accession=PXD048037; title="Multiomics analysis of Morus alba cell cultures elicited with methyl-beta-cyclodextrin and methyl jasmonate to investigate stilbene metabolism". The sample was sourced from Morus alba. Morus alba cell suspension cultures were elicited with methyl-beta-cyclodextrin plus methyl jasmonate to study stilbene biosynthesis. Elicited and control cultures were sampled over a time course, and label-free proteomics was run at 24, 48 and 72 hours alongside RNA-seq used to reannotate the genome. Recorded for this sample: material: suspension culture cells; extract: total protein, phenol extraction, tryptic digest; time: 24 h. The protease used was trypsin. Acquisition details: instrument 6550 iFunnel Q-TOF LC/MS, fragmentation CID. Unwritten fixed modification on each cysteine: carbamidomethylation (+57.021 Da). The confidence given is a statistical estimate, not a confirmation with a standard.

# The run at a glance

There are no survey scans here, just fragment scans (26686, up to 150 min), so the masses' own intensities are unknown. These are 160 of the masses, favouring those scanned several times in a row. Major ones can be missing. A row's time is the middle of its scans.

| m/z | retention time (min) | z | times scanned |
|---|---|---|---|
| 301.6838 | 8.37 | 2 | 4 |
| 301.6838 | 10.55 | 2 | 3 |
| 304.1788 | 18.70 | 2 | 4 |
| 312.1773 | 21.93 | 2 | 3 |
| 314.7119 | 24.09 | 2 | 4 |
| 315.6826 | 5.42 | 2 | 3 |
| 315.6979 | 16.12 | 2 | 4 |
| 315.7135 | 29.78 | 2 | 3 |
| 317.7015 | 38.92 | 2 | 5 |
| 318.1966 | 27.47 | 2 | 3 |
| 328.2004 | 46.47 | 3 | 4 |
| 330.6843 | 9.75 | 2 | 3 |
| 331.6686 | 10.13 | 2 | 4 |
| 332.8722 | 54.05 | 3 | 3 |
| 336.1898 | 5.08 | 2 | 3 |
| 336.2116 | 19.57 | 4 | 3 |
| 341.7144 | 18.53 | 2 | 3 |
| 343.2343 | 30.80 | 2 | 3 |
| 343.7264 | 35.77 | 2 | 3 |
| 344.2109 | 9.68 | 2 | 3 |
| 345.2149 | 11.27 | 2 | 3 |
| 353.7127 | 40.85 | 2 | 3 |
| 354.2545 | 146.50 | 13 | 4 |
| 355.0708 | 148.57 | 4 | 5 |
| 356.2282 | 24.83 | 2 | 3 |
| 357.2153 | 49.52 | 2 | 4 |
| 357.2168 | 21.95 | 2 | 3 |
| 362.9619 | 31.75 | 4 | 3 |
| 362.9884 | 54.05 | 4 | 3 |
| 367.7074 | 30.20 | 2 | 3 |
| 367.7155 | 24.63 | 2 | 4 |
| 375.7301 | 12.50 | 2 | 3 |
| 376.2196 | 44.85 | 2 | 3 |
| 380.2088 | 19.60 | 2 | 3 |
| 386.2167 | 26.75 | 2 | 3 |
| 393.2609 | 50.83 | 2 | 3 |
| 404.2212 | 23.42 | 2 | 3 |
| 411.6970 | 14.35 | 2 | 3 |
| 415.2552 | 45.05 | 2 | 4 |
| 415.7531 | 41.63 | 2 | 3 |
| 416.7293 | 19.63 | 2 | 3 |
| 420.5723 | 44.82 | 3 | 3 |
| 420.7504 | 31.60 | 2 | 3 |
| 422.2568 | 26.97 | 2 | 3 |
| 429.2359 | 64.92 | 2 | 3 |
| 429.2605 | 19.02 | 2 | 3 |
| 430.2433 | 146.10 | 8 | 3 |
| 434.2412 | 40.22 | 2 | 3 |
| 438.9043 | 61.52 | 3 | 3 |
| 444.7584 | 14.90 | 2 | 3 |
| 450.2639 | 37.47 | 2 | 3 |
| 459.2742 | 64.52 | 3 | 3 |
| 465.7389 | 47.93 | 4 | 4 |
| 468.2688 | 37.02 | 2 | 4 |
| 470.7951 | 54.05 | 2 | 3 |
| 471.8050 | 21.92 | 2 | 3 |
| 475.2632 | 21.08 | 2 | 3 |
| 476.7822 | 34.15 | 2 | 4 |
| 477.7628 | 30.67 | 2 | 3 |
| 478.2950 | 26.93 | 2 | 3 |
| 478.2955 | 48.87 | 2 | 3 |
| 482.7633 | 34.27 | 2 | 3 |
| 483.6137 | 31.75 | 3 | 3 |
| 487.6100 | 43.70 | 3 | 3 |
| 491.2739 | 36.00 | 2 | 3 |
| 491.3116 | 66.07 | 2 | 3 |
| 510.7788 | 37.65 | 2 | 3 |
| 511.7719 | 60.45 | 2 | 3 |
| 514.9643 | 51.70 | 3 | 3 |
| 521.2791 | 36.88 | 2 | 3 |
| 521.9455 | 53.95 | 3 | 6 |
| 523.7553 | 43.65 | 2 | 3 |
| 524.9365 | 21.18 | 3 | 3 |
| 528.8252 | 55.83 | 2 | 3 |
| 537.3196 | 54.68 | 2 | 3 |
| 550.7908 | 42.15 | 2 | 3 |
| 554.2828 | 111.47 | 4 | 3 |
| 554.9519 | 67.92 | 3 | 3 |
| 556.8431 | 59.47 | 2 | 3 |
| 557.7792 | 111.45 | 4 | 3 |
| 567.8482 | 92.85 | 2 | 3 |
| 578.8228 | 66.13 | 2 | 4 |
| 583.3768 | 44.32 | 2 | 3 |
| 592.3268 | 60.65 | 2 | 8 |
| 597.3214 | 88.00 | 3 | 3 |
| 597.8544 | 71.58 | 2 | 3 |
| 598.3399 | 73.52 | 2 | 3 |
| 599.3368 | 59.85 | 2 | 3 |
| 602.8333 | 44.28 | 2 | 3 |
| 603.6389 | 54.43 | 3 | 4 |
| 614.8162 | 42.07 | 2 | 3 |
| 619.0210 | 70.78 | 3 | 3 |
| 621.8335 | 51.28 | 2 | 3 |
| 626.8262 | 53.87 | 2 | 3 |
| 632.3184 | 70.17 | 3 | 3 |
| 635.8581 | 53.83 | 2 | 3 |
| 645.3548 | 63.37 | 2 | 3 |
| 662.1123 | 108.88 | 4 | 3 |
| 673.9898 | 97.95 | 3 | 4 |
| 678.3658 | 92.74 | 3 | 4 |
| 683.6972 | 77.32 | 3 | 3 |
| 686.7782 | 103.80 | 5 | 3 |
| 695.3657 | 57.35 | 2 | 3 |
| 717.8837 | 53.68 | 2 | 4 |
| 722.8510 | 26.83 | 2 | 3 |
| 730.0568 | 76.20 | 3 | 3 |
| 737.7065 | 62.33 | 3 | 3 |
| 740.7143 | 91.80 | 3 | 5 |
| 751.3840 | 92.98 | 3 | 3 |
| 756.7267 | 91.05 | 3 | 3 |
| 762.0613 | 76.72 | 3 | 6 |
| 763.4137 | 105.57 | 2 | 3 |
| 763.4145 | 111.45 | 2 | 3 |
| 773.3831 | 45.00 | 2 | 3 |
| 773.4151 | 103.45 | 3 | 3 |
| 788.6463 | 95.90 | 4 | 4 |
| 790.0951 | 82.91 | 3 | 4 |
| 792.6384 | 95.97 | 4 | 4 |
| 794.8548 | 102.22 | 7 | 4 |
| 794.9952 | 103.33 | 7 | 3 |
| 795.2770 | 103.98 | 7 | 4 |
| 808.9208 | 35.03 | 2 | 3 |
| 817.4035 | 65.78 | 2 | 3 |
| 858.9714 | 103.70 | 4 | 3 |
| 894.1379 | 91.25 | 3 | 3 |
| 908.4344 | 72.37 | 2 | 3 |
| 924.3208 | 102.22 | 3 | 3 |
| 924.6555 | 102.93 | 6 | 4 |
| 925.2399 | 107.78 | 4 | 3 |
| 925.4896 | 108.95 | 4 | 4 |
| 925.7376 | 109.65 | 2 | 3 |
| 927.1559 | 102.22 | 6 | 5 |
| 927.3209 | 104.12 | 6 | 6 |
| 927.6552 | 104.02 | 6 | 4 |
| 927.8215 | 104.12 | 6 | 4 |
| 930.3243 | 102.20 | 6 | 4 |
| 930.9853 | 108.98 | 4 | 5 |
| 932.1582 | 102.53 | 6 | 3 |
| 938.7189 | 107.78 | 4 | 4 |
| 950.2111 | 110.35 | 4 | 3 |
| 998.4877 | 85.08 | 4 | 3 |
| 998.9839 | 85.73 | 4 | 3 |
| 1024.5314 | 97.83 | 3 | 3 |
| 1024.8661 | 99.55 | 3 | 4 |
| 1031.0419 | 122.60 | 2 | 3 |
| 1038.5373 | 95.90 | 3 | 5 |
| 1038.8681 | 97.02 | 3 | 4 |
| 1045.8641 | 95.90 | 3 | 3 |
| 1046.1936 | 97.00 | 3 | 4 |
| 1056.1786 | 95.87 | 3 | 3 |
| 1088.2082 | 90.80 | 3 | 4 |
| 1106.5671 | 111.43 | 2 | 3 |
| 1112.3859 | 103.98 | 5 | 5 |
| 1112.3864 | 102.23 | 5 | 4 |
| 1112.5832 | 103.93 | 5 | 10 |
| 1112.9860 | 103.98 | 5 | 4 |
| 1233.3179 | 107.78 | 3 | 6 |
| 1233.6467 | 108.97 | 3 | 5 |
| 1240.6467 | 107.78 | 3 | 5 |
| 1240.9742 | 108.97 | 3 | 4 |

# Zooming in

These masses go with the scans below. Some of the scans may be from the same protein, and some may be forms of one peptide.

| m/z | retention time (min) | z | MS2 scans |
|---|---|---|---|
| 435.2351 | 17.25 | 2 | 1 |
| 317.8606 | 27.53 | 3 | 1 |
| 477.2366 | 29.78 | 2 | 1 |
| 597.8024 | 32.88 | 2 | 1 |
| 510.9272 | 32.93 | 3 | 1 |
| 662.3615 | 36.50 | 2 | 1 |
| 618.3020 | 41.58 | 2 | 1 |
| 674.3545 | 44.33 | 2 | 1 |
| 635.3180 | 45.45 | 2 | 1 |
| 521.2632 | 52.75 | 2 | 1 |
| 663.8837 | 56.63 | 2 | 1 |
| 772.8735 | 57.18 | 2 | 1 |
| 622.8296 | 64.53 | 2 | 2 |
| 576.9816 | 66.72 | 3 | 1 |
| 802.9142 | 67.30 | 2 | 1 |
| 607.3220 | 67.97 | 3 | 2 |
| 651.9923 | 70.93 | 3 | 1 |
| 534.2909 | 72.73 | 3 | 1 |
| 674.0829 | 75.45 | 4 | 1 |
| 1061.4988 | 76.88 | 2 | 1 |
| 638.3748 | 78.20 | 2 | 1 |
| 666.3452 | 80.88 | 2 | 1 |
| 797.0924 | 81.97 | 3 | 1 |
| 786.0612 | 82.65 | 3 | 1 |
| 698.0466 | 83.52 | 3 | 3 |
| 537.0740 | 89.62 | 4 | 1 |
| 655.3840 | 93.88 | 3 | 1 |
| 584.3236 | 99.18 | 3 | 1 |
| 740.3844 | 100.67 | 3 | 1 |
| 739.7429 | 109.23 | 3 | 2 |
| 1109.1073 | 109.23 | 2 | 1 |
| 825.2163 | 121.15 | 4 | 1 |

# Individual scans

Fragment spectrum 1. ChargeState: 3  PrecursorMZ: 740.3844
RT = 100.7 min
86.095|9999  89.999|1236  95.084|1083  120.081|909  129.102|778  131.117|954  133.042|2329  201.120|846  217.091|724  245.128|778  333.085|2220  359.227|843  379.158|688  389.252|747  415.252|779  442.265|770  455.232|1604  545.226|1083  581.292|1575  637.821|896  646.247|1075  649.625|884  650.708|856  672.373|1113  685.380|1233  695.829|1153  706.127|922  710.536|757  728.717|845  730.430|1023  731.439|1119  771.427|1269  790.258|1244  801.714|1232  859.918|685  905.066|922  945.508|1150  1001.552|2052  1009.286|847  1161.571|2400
Sequence: AKIESELSSICGDVLDLLEK 90%
Peak annotations: 730.430 -> y6 | 415.252 -> y7++ | 1001.552 -> y9 | 1161.571 -> y10 | 581.292 -> y10++ | 442.265 -> b4 | 771.427 -> b7 | 695.829 -> b13++ | 129.102 -> y1-H2O | 333.085 -> internal CGD | 86.095 -> imm(L/I) | 133.042 -> imm(C(cam))

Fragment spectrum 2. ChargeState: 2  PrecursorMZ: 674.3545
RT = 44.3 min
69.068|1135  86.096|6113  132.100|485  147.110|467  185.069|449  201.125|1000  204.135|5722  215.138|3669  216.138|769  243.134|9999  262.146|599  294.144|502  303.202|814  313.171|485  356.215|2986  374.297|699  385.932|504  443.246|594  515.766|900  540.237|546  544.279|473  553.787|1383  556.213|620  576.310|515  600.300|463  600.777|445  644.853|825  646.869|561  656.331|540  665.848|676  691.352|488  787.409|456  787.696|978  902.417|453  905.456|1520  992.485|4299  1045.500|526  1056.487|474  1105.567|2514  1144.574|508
Sequence: unidentified

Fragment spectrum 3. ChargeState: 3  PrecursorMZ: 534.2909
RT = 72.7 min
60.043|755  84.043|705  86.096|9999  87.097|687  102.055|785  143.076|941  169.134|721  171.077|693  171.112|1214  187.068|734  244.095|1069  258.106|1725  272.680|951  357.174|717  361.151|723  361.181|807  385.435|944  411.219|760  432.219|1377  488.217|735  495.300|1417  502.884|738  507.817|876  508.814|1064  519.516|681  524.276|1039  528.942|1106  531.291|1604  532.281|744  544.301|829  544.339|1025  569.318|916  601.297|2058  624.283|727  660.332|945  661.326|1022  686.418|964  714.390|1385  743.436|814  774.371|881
Sequence: ICDLVLINEVAGER 90%
Peak annotations: 361.181 -> y3 | 432.219 -> y4 | 531.291 -> y5 | 660.332 -> y6 | 774.371 -> y7 | 601.297 -> b5 | 714.390 -> b6 | 361.151 -> a3 | 171.112 -> internal VA | 244.095 -> internal NE | 258.106 -> internal AGE | 357.174 -> internal INE | 488.217 -> internal CDLV | 84.043 -> imm(E-H2O) | 86.096 -> imm(L/I) | 102.055 -> imm(E)

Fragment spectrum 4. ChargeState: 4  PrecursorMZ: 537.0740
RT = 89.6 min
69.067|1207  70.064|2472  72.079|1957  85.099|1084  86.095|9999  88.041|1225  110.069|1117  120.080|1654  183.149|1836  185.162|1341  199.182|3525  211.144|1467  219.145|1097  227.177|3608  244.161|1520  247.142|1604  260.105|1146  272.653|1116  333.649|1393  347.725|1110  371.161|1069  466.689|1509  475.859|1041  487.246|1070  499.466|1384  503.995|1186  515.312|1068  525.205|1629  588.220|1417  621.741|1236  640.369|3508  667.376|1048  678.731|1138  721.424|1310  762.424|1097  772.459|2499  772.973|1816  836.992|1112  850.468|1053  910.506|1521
Sequence: LLVFEPIKPAVDEAILHLK 60%
Peak annotations: 772.459 -> y14++ | 515.312 -> y14+++ | 836.992 -> y15++ | 910.506 -> y16++ | 640.369 -> y17+++ | 227.177 -> b2 | 199.182 -> a2 | 183.149 -> internal PI-CO | 211.144 -> internal PI | 247.142 -> internal VF | 70.064 -> imm(P) | 72.079 -> imm(V) | 86.095 -> imm(L/I) | 110.069 -> imm(H) | 120.080 -> imm(F)

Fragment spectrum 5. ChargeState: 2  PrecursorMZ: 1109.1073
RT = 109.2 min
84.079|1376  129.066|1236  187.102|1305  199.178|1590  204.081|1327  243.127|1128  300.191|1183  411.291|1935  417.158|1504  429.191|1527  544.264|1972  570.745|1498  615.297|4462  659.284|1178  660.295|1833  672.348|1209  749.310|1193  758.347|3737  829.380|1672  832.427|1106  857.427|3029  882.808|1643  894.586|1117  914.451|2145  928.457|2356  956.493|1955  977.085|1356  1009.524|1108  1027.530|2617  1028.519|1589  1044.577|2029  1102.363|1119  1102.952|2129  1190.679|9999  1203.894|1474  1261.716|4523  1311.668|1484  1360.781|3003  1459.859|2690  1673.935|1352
Sequence: LESDVDVVVAPPFVYLDLVK 90%
Peak annotations: 1190.679 -> y10 | 1261.716 -> y11 | 1360.781 -> y12 | 1459.859 -> y13 | 1673.935 -> y15 | 544.264 -> b5 | 659.284 -> b6 | 758.347 -> b7 | 857.427 -> b8 | 956.493 -> b9 | 1027.530 -> b10 | 1009.524 -> b10-H2O | 417.158 -> internal SDVD | 84.079 -> imm(K-NH3)

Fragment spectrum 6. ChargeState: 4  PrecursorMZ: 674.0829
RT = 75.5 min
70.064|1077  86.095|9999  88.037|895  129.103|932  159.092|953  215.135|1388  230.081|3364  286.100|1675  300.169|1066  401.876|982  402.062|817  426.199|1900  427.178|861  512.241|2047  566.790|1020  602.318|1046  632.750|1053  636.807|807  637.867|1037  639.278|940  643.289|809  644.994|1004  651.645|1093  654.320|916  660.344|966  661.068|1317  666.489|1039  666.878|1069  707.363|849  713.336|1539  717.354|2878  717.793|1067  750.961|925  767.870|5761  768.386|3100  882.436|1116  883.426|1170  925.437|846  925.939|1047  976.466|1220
Sequence: DNLTLWTSDITDDAGDEIKEASKR 60%
Peak annotations: 602.318 -> y11++ | 401.876 -> y11+++ | 717.354 -> y13++ | 767.870 -> y14++ | 512.241 -> y14+++ | 925.437 -> y17++ | 230.081 -> b2 | 426.199 -> b4-H2O | 427.178 -> b4-NH3 | 300.169 -> internal LW | 86.095 -> imm(L/I) | 159.092 -> imm(W) | 925.939 -> y17++ isotope

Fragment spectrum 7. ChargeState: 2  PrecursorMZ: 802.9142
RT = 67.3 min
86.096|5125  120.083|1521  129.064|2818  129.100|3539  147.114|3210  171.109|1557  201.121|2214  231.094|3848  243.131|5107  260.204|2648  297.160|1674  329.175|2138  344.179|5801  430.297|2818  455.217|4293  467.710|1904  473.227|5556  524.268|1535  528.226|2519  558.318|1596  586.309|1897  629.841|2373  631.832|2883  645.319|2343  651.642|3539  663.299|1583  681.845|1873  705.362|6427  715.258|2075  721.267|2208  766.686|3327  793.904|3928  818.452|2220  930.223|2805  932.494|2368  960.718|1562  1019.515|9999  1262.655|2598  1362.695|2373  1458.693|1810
Sequence: IETELSNICDGILK 99%
Peak annotations: 147.114 -> y1 | 430.297 -> y4 | 705.362 -> y6 | 818.452 -> y7 | 932.494 -> y8 | 1019.515 -> y9 | 1362.695 -> y12 | 681.845 -> y12++ | 243.131 -> b2 | 344.179 -> b3 | 473.227 -> b4 | 586.309 -> b5 | 1458.693 -> b13 | 455.217 -> b4-H2O | 793.904 -> precursor-H2O++ | 86.096 -> imm(L/I)

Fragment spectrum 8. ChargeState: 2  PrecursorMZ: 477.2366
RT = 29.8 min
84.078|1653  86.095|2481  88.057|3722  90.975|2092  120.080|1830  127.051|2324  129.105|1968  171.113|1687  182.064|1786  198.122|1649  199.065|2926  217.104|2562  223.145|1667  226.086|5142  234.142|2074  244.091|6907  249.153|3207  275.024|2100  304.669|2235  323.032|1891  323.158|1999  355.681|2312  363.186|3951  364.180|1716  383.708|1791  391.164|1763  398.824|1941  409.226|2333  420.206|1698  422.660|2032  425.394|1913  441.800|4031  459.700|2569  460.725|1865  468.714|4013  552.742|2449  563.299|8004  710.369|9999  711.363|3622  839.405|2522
Sequence: NEFSLESK 95%
Peak annotations: 234.142 -> y2 | 363.186 -> y3 | 563.299 -> y5 | 710.369 -> y6 | 355.681 -> y6++ | 839.405 -> y7 | 420.206 -> y7++ | 244.091 -> b2 | 391.164 -> b3 | 226.086 -> b2-H2O | 468.714 -> precursor-NH3++ | 86.095 -> imm(L/I) | 120.080 -> imm(F)

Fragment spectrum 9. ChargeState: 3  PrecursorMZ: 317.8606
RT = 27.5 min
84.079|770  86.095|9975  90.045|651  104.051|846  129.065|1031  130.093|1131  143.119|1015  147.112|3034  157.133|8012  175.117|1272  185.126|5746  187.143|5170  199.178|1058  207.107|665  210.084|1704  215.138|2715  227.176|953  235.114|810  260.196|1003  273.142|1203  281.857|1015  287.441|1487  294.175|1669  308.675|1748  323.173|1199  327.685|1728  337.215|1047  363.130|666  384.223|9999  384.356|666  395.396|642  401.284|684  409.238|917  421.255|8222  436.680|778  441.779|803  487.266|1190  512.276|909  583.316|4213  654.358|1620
Sequence: ALIAAVEHK 99%
Peak annotations: 147.112 -> y1 | 207.107 -> y3++ | 512.276 -> y4 | 583.316 -> y5 | 654.358 -> y6 | 327.685 -> y6++ | 384.223 -> y7++ | 185.126 -> b2 | 157.133 -> a2 | 199.178 -> internal LI-CO | 227.176 -> internal LI | 84.079 -> imm(K-NH3) | 86.095 -> imm(L/I)

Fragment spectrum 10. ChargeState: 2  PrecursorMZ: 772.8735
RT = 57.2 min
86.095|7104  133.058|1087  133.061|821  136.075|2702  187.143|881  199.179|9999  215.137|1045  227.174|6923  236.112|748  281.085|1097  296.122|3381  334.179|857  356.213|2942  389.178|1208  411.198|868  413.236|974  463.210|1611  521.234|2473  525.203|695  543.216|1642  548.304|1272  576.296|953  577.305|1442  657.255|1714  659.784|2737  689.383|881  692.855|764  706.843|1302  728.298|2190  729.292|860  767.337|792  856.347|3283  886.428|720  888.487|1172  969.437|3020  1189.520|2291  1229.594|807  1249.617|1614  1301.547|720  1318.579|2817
Sequence: LIEGYEKMSPAER + a sodium ion in place of a proton (+21.982 Da) (site open) 40%
Peak annotations: 969.437 -> y8 | 1189.520 -> y10 | 659.784 -> y11++ | 227.174 -> b2 | 356.213 -> b3 | 413.236 -> b4 | 576.296 -> b5 | 1301.547 -> y11-NH3 | 199.179 -> a2 | 548.304 -> a5 | 86.095 -> imm(L/I) | 136.075 -> imm(Y)

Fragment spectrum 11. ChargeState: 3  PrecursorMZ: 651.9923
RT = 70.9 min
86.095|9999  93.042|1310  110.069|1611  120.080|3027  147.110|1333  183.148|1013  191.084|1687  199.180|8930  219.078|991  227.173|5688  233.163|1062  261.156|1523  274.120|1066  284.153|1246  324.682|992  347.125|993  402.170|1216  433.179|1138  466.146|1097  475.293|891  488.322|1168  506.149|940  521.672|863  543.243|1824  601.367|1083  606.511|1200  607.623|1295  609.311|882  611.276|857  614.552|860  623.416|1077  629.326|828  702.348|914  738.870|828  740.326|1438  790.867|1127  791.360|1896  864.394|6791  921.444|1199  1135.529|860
Sequence: ILFTALCHTDAYTWGGK 90%
Peak annotations: 147.110 -> y1 | 261.156 -> y3 | 1135.529 -> y10 | 740.326 -> y13++ | 790.867 -> y14++ | 864.394 -> y15++ | 227.173 -> b2 | 475.293 -> b4 | 199.180 -> a2 | 274.120 -> internal LC | 86.095 -> imm(L/I) | 110.069 -> imm(H) | 120.080 -> imm(F)

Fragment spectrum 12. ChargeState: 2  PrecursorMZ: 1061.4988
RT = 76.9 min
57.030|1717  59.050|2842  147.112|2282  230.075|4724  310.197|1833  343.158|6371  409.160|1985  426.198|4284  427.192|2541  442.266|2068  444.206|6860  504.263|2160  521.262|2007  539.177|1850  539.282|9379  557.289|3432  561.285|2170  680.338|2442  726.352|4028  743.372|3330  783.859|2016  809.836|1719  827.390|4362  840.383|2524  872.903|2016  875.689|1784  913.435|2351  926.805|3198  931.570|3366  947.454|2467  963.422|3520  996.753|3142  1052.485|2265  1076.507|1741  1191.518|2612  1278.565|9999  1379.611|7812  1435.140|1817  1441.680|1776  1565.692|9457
Sequence: DNLTLWTSDITDDAGDEIK 99%
Peak annotations: 147.112 -> y1 | 504.263 -> y4 | 561.285 -> y5 | 963.422 -> y9 | 1076.507 -> y10 | 1278.565 -> y12 | 1379.611 -> y13 | 1565.692 -> y14 | 230.075 -> b2 | 343.158 -> b3 | 444.206 -> b4 | 557.289 -> b5 | 743.372 -> b6 | 426.198 -> b4-H2O | 539.282 -> b5-H2O | 827.390 -> b7-NH3 | 913.435 -> b8-H2O | 1052.485 -> precursor-H2O++ | 442.266 -> internal NLTL

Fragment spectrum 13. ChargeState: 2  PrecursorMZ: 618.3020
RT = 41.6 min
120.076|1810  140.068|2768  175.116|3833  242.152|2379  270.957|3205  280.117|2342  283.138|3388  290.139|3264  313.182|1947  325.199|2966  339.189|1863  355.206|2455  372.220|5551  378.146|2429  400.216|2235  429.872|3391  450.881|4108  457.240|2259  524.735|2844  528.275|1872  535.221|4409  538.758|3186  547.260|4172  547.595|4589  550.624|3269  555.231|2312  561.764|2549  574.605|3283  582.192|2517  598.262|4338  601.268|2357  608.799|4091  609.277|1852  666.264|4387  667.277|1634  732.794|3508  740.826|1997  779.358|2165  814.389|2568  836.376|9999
Sequence: AATGVGIMMNDR 99%
Peak annotations: 175.116 -> y1 | 535.221 -> y4 | 666.264 -> y5 | 779.358 -> y6 | 836.376 -> y7 | 547.260 -> y10++ | 400.216 -> b5 | 457.240 -> b6 | 283.138 -> b4-H2O | 814.389 -> b9-H2O | 372.220 -> a5

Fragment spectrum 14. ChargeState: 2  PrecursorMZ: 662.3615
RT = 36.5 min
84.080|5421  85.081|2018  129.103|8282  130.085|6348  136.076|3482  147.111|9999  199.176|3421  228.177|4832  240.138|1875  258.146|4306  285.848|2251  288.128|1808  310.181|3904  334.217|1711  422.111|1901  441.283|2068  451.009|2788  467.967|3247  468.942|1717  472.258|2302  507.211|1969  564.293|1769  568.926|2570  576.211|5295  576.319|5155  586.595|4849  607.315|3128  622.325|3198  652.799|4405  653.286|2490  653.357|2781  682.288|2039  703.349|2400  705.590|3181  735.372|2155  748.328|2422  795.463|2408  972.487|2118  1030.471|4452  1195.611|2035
Sequence: KEAAESTLLAYK 99%
Peak annotations: 147.111 -> y1 | 310.181 -> y2 | 795.463 -> y7 | 1195.611 -> y11 | 258.146 -> b2 | 472.258 -> b9++ | 129.103 -> y1-H2O | 130.085 -> y1-NH3 | 240.138 -> b2-H2O | 653.357 -> precursor-H2O++ | 84.080 -> imm(K-NH3) | 136.076 -> imm(Y)

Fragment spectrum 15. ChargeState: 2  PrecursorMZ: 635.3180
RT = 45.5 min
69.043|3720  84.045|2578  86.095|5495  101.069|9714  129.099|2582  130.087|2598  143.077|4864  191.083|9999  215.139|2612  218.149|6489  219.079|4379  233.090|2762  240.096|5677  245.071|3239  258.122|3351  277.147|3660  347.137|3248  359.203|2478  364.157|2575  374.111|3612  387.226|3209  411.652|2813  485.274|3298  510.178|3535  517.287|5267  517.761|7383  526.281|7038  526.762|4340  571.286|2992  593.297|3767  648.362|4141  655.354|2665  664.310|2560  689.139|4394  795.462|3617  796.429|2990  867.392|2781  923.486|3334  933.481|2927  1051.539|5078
Sequence: SMQQFTESLAK 90%
Peak annotations: 218.149 -> y2 | 648.362 -> y6 | 923.486 -> y8 | 1051.539 -> y9 | 526.281 -> y9++ | 219.079 -> b2 | 347.137 -> b3 | 130.087 -> y1-NH3 | 517.761 -> y9-NH3++ | 191.083 -> a2 | 84.045 -> imm(E-H2O) | 86.095 -> imm(L/I)

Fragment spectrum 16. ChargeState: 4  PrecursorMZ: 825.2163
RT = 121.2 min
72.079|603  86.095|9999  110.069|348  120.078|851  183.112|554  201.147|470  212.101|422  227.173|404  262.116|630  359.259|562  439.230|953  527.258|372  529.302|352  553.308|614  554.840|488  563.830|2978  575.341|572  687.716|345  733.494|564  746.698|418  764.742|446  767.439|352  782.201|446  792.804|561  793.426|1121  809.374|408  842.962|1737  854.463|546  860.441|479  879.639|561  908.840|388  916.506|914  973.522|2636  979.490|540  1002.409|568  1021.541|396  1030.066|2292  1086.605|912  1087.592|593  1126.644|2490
Sequence: LPLNHEILYHLQNVFNLLPNLNISELVK 90%
Peak annotations: 359.259 -> y3 | 1126.644 -> y10 | 563.830 -> y10++ | 575.341 -> b5 | 793.426 -> b13++ | 842.962 -> b14++ | 916.506 -> b15++ | 973.522 -> b16++ | 1030.066 -> b17++ | 1086.605 -> b18++ | 1021.541 -> b17-NH3++ | 439.230 -> internal PNLN | 72.079 -> imm(V) | 86.095 -> imm(L/I) | 110.069 -> imm(H) | 120.078 -> imm(F)

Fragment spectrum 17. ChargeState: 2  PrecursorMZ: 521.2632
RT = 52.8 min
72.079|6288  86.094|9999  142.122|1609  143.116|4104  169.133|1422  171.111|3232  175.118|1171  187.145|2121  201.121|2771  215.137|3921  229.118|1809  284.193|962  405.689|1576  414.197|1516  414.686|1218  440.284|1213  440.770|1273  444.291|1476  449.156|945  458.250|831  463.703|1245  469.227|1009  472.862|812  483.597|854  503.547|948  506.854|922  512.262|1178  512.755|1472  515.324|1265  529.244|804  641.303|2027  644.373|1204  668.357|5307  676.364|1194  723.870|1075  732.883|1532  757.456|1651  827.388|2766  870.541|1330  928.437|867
Sequence: LTWTAMYR 99%
Peak annotations: 175.118 -> y1 | 469.227 -> y3 | 641.303 -> y5 | 827.388 -> y6 | 414.197 -> y6++ | 928.437 -> y7 | 215.137 -> b2 | 405.689 -> y6-NH3++ | 187.145 -> a2 | 512.262 -> precursor-H2O++ | 512.755 -> precursor-NH3++ | 86.094 -> imm(L/I)

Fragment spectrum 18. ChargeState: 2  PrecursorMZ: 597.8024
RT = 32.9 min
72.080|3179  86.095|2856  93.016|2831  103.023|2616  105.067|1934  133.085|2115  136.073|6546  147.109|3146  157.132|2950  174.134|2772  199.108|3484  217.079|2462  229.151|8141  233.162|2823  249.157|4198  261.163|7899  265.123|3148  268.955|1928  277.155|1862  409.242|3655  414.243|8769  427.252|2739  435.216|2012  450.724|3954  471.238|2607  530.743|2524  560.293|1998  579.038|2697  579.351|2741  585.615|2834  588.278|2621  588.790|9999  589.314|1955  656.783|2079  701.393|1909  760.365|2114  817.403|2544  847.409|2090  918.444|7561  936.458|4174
Sequence: IYTGGIDNDVK 90%
Peak annotations: 817.403 -> y8 | 918.444 -> y9 | 277.155 -> b2 | 435.216 -> b4 | 229.151 -> y2-NH3 | 450.724 -> y9-H2O++ | 249.157 -> a2 | 588.790 -> precursor-H2O++ | 72.080 -> imm(V) | 86.095 -> imm(L/I) | 136.073 -> imm(Y)

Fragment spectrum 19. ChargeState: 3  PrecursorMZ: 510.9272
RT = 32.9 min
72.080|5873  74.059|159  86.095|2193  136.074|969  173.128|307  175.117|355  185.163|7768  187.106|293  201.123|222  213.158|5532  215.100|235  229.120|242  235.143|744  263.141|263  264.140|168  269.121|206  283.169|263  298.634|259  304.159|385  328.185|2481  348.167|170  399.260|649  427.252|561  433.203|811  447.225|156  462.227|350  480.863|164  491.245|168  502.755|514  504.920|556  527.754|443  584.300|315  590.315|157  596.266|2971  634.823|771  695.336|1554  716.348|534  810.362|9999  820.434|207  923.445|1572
Sequence: VYTLAEVSQHNNR 90%
Peak annotations: 175.117 -> y1 | 527.754 -> y9++ | 584.300 -> y10++ | 634.823 -> y11++ | 716.348 -> y12++ | 263.141 -> b2 | 235.143 -> a2 | 504.920 -> precursor-H2O+++ | 72.080 -> imm(V) | 74.059 -> imm(T) | 86.095 -> imm(L/I) | 136.074 -> imm(Y)
Further peaks fit a co-eluting peptide: VLDVYEER, 2+, precursor 511.76. Ions: 213.158 -> b2 | 328.185 -> b3 | 433.203 -> y3 | 590.315 -> b5 | 596.266 -> y4 | 695.336 -> y5 | 810.362 -> y6 | 923.445 -> y7

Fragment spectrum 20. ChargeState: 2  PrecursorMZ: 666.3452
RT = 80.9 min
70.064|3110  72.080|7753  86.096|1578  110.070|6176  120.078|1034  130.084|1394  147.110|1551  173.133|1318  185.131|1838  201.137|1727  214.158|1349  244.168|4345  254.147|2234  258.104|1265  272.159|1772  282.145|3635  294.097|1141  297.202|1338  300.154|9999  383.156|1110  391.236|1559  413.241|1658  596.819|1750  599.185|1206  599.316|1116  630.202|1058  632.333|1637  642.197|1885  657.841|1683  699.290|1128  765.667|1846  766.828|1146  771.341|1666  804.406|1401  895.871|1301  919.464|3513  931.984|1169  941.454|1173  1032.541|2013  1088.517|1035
Sequence: ALDIGEDPAALPK with a sodium ion in place of a proton (+21.982 Da); the site is not settled 40%
Peak annotations: 147.110 -> y1 | 244.168 -> y2 | 919.464 -> y9 | 1032.541 -> y10 | 185.131 -> b2 | 300.154 -> b3 | 413.241 -> b4 | 1088.517 -> b11 | 130.084 -> y1-NH3 | 282.145 -> b3-H2O | 272.159 -> a3 | 657.841 -> precursor-NH3++ | 70.064 -> imm(P) | 86.096 -> imm(L/I)

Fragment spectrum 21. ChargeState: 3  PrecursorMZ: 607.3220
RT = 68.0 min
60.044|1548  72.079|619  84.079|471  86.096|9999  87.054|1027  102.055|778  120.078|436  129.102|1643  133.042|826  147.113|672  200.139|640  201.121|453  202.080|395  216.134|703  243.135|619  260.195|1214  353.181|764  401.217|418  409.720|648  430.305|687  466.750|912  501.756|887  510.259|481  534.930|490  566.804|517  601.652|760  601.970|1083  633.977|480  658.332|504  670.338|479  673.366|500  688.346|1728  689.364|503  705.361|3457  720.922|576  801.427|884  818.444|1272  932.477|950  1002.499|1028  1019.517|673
Against scan 7, this peptide measures about 215.13 Da heavier. The peaks in common include that scan's y1, y4, y6, y7, y8 and y9. Shifted by that mass: scan 7's b4 to 688.346 (b6 here), b5 to 801.427 (b7 here).
Sequence: SKIETELSNICDGILK 99%
Peak annotations: 147.113 -> y1 | 260.195 -> y2 | 430.305 -> y4 | 705.361 -> y6 | 353.181 -> y6++ | 818.444 -> y7 | 409.720 -> y7++ | 932.477 -> y8 | 466.750 -> y8++ | 1019.517 -> y9 | 510.259 -> y9++ | 566.804 -> y10++ | 216.134 -> b2 | 688.346 -> b6 | 801.427 -> b7 | 401.217 -> b7++ | 1002.499 -> b9 | 501.756 -> b9++ | 129.102 -> y1-H2O | 670.338 -> b6-H2O | 60.044 -> a1 | 601.652 -> precursor-NH3+++ | 201.121 -> internal LS | 202.080 -> internal SN | 84.079 -> imm(K-NH3) | 86.096 -> imm(L/I) | 87.054 -> imm(N) | 102.055 -> imm(E) | 133.042 -> imm(C(cam))

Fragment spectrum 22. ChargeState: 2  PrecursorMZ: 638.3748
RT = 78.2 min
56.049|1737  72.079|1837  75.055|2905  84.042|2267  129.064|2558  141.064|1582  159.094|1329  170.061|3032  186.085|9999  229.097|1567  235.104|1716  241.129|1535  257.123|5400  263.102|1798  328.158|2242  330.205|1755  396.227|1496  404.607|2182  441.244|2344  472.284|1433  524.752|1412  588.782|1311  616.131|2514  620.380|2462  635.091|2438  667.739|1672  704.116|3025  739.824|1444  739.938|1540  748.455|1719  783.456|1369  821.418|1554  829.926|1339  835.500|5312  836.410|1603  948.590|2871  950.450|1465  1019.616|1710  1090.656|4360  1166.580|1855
Sequence: GQAAISSIIFLR 90%
Peak annotations: 748.455 -> y6 | 835.500 -> y7 | 948.590 -> y8 | 1019.616 -> y9 | 1090.656 -> y10 | 186.085 -> b2 | 257.123 -> b3 | 328.158 -> b4 | 441.244 -> b5

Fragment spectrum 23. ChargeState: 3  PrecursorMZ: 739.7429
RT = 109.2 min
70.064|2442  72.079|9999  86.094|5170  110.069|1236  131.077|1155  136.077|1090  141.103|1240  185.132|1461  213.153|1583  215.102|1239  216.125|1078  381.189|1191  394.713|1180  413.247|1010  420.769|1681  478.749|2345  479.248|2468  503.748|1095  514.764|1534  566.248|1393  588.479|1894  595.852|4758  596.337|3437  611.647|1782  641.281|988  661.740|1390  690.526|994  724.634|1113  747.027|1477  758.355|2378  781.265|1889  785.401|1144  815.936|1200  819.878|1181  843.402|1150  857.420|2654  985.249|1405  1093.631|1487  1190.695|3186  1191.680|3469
The same neutral mass as scan 5, at another charge and at about the same time. Shared peaks include scan 5's b7, b8 and y10.
Sequence: LESDVDVVVAPPFVYLDLVK 60%
Peak annotations: 1093.631 -> y9 | 1190.695 -> y10 | 595.852 -> y10++ | 758.355 -> b7 | 857.420 -> b8 | 641.281 -> b6-H2O | 215.102 -> internal DV | 70.064 -> imm(P) | 72.079 -> imm(V) | 86.094 -> imm(L/I) | 136.077 -> imm(Y)

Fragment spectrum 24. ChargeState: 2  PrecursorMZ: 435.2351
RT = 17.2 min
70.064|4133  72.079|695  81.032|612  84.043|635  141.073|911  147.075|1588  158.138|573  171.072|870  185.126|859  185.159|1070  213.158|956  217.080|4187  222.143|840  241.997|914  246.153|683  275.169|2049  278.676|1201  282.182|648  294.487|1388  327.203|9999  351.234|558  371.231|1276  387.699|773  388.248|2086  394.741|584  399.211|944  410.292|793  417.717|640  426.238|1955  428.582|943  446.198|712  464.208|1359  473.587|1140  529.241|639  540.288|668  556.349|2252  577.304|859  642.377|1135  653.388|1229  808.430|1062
Sequence: no peptide assigned

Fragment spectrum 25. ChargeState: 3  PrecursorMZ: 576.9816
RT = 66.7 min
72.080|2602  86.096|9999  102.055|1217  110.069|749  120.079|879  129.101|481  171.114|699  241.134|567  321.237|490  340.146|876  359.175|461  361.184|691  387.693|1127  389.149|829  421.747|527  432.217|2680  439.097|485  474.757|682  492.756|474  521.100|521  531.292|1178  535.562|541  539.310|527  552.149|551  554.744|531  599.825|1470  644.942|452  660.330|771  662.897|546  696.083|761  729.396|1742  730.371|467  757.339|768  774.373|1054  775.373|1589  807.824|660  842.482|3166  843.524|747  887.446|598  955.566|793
Compared with scan 3, the neutral mass is about 128.07 Da heavier. Recurring here: that scan's y3, y4, y5, y6 and y7.
Sequence: KICDLVLINEVAGER 99%
Peak annotations: 361.184 -> y3 | 432.217 -> y4 | 531.292 -> y5 | 660.330 -> y6 | 774.373 -> y7 | 387.693 -> y7++ | 887.446 -> y8 | 729.396 -> b6 | 842.482 -> b7 | 421.747 -> b7++ | 955.566 -> b8 | 599.825 -> b10++ | 757.339 -> y7-NH3 | 171.114 -> internal VA | 389.149 -> internal ICD | 72.080 -> imm(V) | 86.096 -> imm(L/I) | 102.055 -> imm(E)

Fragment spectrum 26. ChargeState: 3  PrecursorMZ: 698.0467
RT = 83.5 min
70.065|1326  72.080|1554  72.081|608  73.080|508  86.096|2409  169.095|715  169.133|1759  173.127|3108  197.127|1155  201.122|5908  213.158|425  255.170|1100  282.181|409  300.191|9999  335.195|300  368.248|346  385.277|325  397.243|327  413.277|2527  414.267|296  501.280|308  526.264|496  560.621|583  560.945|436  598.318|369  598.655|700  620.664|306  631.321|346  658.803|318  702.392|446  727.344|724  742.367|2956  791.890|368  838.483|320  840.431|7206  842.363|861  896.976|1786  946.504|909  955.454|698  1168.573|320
Sequence: unassigned

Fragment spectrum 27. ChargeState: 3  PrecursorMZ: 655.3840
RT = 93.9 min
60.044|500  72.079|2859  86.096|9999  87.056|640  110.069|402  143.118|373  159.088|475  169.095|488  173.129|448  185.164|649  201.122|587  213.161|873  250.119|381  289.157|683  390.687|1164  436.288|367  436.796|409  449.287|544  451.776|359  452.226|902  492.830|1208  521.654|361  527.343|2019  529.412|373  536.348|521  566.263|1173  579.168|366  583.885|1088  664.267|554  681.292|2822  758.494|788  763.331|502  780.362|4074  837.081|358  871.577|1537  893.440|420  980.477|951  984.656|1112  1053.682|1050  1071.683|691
Sequence: VIVHPLVLLSIVDNYNR 99%
Peak annotations: 289.157 -> y2 | 452.226 -> y3 | 566.263 -> y4 | 681.292 -> y5 | 780.362 -> y6 | 390.687 -> y6++ | 893.440 -> y7 | 980.477 -> y8 | 213.161 -> b2 | 449.287 -> b4 | 758.494 -> b7 | 871.577 -> b8 | 436.288 -> b8++ | 984.656 -> b9 | 492.830 -> b9++ | 1071.683 -> b10 | 536.348 -> b10++ | 664.267 -> y5-NH3 | 763.331 -> y6-NH3 | 1053.682 -> b10-H2O | 527.343 -> b10-H2O++ | 583.885 -> b11-H2O++ | 185.164 -> a2 | 173.129 -> internal LS-CO | 201.122 -> internal LS | 60.044 -> imm(S) | 72.079 -> imm(V) | 86.096 -> imm(L/I) | 87.056 -> imm(N) | 110.069 -> imm(H)

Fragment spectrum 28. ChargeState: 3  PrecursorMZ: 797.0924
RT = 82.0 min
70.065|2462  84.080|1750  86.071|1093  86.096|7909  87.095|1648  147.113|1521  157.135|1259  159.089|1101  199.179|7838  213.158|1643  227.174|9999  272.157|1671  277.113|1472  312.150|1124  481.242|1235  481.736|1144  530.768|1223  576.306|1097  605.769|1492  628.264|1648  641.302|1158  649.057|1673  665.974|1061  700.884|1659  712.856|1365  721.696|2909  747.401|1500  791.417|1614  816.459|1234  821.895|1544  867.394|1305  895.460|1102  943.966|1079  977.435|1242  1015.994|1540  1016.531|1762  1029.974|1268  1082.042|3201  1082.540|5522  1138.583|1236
Sequence: LIMGSVSNHVISLAECPVTIVK + a sodium ion in place of a proton (+21.982 Da) (site open) 40%
Peak annotations: 147.113 -> y1 | 816.459 -> y7 | 1016.531 -> y19++ | 1082.042 -> y20++ | 721.696 -> y20+++ | 1138.583 -> y21++ | 227.174 -> b2 | 576.306 -> b11++ | 1015.994 -> b19++ | 199.179 -> a2 | 791.417 -> precursor-NH3+++ | 213.158 -> internal VI | 272.157 -> internal SLA | 70.065 -> imm(P) | 84.080 -> imm(K-NH3) | 86.096 -> imm(L/I) | 1082.540 -> y20++ isotope

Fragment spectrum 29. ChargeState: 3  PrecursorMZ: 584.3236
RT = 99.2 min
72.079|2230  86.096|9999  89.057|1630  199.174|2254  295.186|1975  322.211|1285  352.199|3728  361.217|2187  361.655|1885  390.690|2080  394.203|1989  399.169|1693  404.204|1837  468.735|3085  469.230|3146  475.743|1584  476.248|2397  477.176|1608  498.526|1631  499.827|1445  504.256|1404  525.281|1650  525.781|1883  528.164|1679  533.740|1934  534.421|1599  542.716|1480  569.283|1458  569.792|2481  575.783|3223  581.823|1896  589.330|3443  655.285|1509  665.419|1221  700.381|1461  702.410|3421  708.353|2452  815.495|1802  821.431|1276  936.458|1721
Sequence: THIPQMVELLIDSVR 99%
Peak annotations: 361.217 -> y3 | 476.248 -> y4 | 589.330 -> y5 | 702.410 -> y6 | 815.495 -> y7 | 700.381 -> y12++ | 352.199 -> b3 | 708.353 -> b6 | 936.458 -> b8 | 468.735 -> b8++ | 525.281 -> b9++ | 581.823 -> b10++ | 72.079 -> imm(V) | 86.096 -> imm(L/I) | 525.781 -> b9++ isotope

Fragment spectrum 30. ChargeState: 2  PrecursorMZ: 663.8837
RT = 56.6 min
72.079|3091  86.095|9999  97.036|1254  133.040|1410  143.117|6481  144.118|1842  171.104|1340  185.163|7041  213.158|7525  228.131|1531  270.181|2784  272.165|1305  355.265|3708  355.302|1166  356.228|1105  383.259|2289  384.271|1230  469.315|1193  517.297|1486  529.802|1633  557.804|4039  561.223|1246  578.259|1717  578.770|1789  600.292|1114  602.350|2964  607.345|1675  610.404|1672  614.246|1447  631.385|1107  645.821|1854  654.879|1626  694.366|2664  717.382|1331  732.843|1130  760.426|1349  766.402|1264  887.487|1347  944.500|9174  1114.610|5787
Sequence: LVGIGGIDPGTTVK 99%
Peak annotations: 602.350 -> y6 | 717.382 -> y7 | 887.487 -> y9 | 944.500 -> y10 | 1114.610 -> y12 | 557.804 -> y12++ | 607.345 -> y13++ | 213.158 -> b2 | 270.181 -> b3 | 383.259 -> b4 | 610.404 -> b7 | 185.163 -> a2 | 654.879 -> precursor-H2O++ | 72.079 -> imm(V) | 86.095 -> imm(L/I)

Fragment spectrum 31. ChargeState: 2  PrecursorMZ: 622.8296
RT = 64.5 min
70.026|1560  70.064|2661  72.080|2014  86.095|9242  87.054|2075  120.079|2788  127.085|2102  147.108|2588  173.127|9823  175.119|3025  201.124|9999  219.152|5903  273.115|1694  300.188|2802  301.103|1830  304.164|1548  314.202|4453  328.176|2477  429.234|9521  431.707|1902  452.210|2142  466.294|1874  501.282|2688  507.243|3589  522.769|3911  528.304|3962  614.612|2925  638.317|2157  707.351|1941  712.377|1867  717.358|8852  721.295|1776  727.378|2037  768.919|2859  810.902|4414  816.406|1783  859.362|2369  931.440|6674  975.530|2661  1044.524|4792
Sequence: SLLDVADNLER 99%
Peak annotations: 175.119 -> y1 | 304.164 -> y2 | 717.358 -> y6 | 816.406 -> y7 | 931.440 -> y8 | 1044.524 -> y9 | 522.769 -> y9++ | 201.124 -> b2 | 314.202 -> b3 | 429.234 -> b4 | 528.304 -> b5 | 173.127 -> a2 | 72.080 -> imm(V) | 86.095 -> imm(L/I)

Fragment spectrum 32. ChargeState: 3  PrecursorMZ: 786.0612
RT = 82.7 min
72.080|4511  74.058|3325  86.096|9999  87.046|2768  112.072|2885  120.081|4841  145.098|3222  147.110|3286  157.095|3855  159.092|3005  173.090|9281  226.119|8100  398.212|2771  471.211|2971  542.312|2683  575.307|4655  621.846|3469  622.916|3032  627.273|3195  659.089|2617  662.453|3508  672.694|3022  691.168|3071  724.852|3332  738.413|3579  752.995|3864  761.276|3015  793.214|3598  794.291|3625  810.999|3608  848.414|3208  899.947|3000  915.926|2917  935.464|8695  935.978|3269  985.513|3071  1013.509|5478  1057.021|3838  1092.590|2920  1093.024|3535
Sequence: ATASGVATRPTSGGFFSWLTGER 90%
Peak annotations: 575.307 -> y5 | 848.414 -> y7 | 899.947 -> y16++ | 935.464 -> y17++ | 1013.509 -> y19++ | 1057.021 -> y20++ | 173.090 -> b2 | 226.119 -> b3-H2O | 145.098 -> a2 | 157.095 -> internal GV | 72.080 -> imm(V) | 74.058 -> imm(T) | 86.096 -> imm(L/I) | 120.081 -> imm(F) | 159.092 -> imm(W)

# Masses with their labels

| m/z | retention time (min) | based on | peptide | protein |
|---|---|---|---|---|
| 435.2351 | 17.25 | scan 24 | unknown | - |
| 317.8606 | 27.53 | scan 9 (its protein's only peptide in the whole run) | ALIAAVEHK | Tripeptidyl-peptidase 2 (W9SA17) (rests on one peptide) |
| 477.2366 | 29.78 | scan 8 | NEFSLESK | Ras-related protein RABA1f (W9S741) |
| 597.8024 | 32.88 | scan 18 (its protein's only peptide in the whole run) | IYTGGIDNDVK | U5 small nuclear ribonucleoprotein 40 kDa protein (W9SFC3) (rests on one peptide) |
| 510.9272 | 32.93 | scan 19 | VYTLAEVSQHNNR | Cytochrome b5 (W9SDR1) |
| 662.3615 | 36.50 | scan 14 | KEAAESTLLAYK | 14-3-3 protein 4 (W9RXJ7) |
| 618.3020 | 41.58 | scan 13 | AATGVGIMMNDR | S-(hydroxymethyl)glutathione dehydrogenase (W9QX22) |
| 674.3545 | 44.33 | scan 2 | unknown | - |
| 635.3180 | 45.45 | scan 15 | SMQQFTESLAK | C2 domain-containing protein (W9RCA0) |
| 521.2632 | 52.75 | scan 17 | LTWTAMYR | Large ribosomal subunit protein eL24 (W9SJ04) |
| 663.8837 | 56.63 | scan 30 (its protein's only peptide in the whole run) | LVGIGGIDPGTTVK | RRM domain-containing protein (W9S9U8) (rests on one peptide) |
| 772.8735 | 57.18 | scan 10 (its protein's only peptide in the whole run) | LIEGYEKMSPAER with a sodium ion in place of a proton (+21.982 Da) (unlocalised) (only a guess) | Uncharacterized protein (W9SXQ7), if the peptide is right (rests on one peptide) |
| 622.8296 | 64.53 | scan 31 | SLLDVADNLER | Mitochondrial pyruvate carrier (W9R8X9) |
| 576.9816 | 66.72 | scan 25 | KICDLVLINEVAGER | Putative aldo-keto reductase 1 (W9RQW4) |
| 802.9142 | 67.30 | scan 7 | IETELSNICDGILK | a variant or close relative of 14-3-3 protein 4 (W9RXJ7) |
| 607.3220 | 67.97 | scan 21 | SKIETELSNICDGILK | a variant or close relative of 14-3-3 protein 4 (W9RXJ7) |
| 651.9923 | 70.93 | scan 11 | ILFTALCHTDAYTWGGK | S-(hydroxymethyl)glutathione dehydrogenase (W9QX22) |
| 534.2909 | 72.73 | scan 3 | ICDLVLINEVAGER | Putative aldo-keto reductase 1 (W9RQW4) |
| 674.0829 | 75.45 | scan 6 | DNLTLWTSDITDDAGDEIKEASKR (uncertain) | 14-3-3 protein 4 (W9RXJ7), if the peptide is right |
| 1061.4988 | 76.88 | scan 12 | DNLTLWTSDITDDAGDEIK | 14-3-3 protein 4 (W9RXJ7) |
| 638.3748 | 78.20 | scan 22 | GQAAISSIIFLR | Protein FATTY ACID EXPORT 3 (W9QS60) |
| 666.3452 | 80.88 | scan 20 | ALDIGEDPAALPK and a sodium ion in place of a proton (+21.982 Da), position not fixed by the fragments (only a guess) | Ras-related protein RABA1f (W9S741), if the peptide is right |
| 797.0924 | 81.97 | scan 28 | LIMGSVSNHVISLAECPVTIVK + a sodium ion in place of a proton (+21.982 Da) (site open) (only a guess) | UspA domain-containing protein (W9RS34), if the peptide is right |
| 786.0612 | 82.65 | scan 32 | ATASGVATRPTSGGFFSWLTGER | Complex III subunit II (W9RH22) |
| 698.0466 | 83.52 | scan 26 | unknown | - |
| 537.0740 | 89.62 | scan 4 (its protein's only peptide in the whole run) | LLVFEPIKPAVDEAILHLK (uncertain) | histone acetyltransferase (W9R5U8), if the peptide is right (rests on one peptide) |
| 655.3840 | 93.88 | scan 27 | VIVHPLVLLSIVDNYNR | Putative 26S proteasome non-ATPase regulatory subunit 7 (W9R630) |
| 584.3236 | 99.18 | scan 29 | THIPQMVELLIDSVR | Complex III subunit II (W9RH22) |
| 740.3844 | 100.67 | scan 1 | AKIESELSSICGDVLDLLEK | a variant or close relative of 14-3-3 protein 4 (W9RXJ7) |
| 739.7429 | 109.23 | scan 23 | LESDVDVVVAPPFVYLDLVK (uncertain) | Triosephosphate isomerase (W9R6S4), if the peptide is right |
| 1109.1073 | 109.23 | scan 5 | LESDVDVVVAPPFVYLDLVK | Triosephosphate isomerase (W9R6S4) |
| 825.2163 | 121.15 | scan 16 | LPLNHEILYHLQNVFNLLPNLNISELVK | Putative 26S proteasome non-ATPase regulatory subunit 7 (W9R630) |

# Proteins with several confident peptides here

- Scans 1, 7, 12, 14 and 21: 5 peptides of 14-3-3 protein 4 (L484_008661, W9RXJ7, Morus notabilis) or of its close relatives. Scan 6 may belong here too.
- Scans 3 and 25: 2 peptides of Putative aldo-keto reductase 1 (L484_024588, W9RQW4, Morus notabilis). These scans cover residues 310-324 of its 694 residues.
- Scans 11 and 13: 2 peptides of S-(hydroxymethyl)glutathione dehydrogenase (L484_015899, W9QX22, Morus notabilis). These scans cover residues 41-57 and 132-143 of its 393 residues.
- Scans 16 and 27: 2 peptides of Putative 26S proteasome non-ATPase regulatory subunit 7 (L484_026375, W9R630, Morus notabilis). These scans cover residues 17-33 and 228-255 of its 310 residues.
- Scans 29 and 32: 2 peptides of Complex III subunit II (L484_026297, W9RH22, Morus notabilis). These scans cover residues 25-47 and 166-180 of its 505 residues.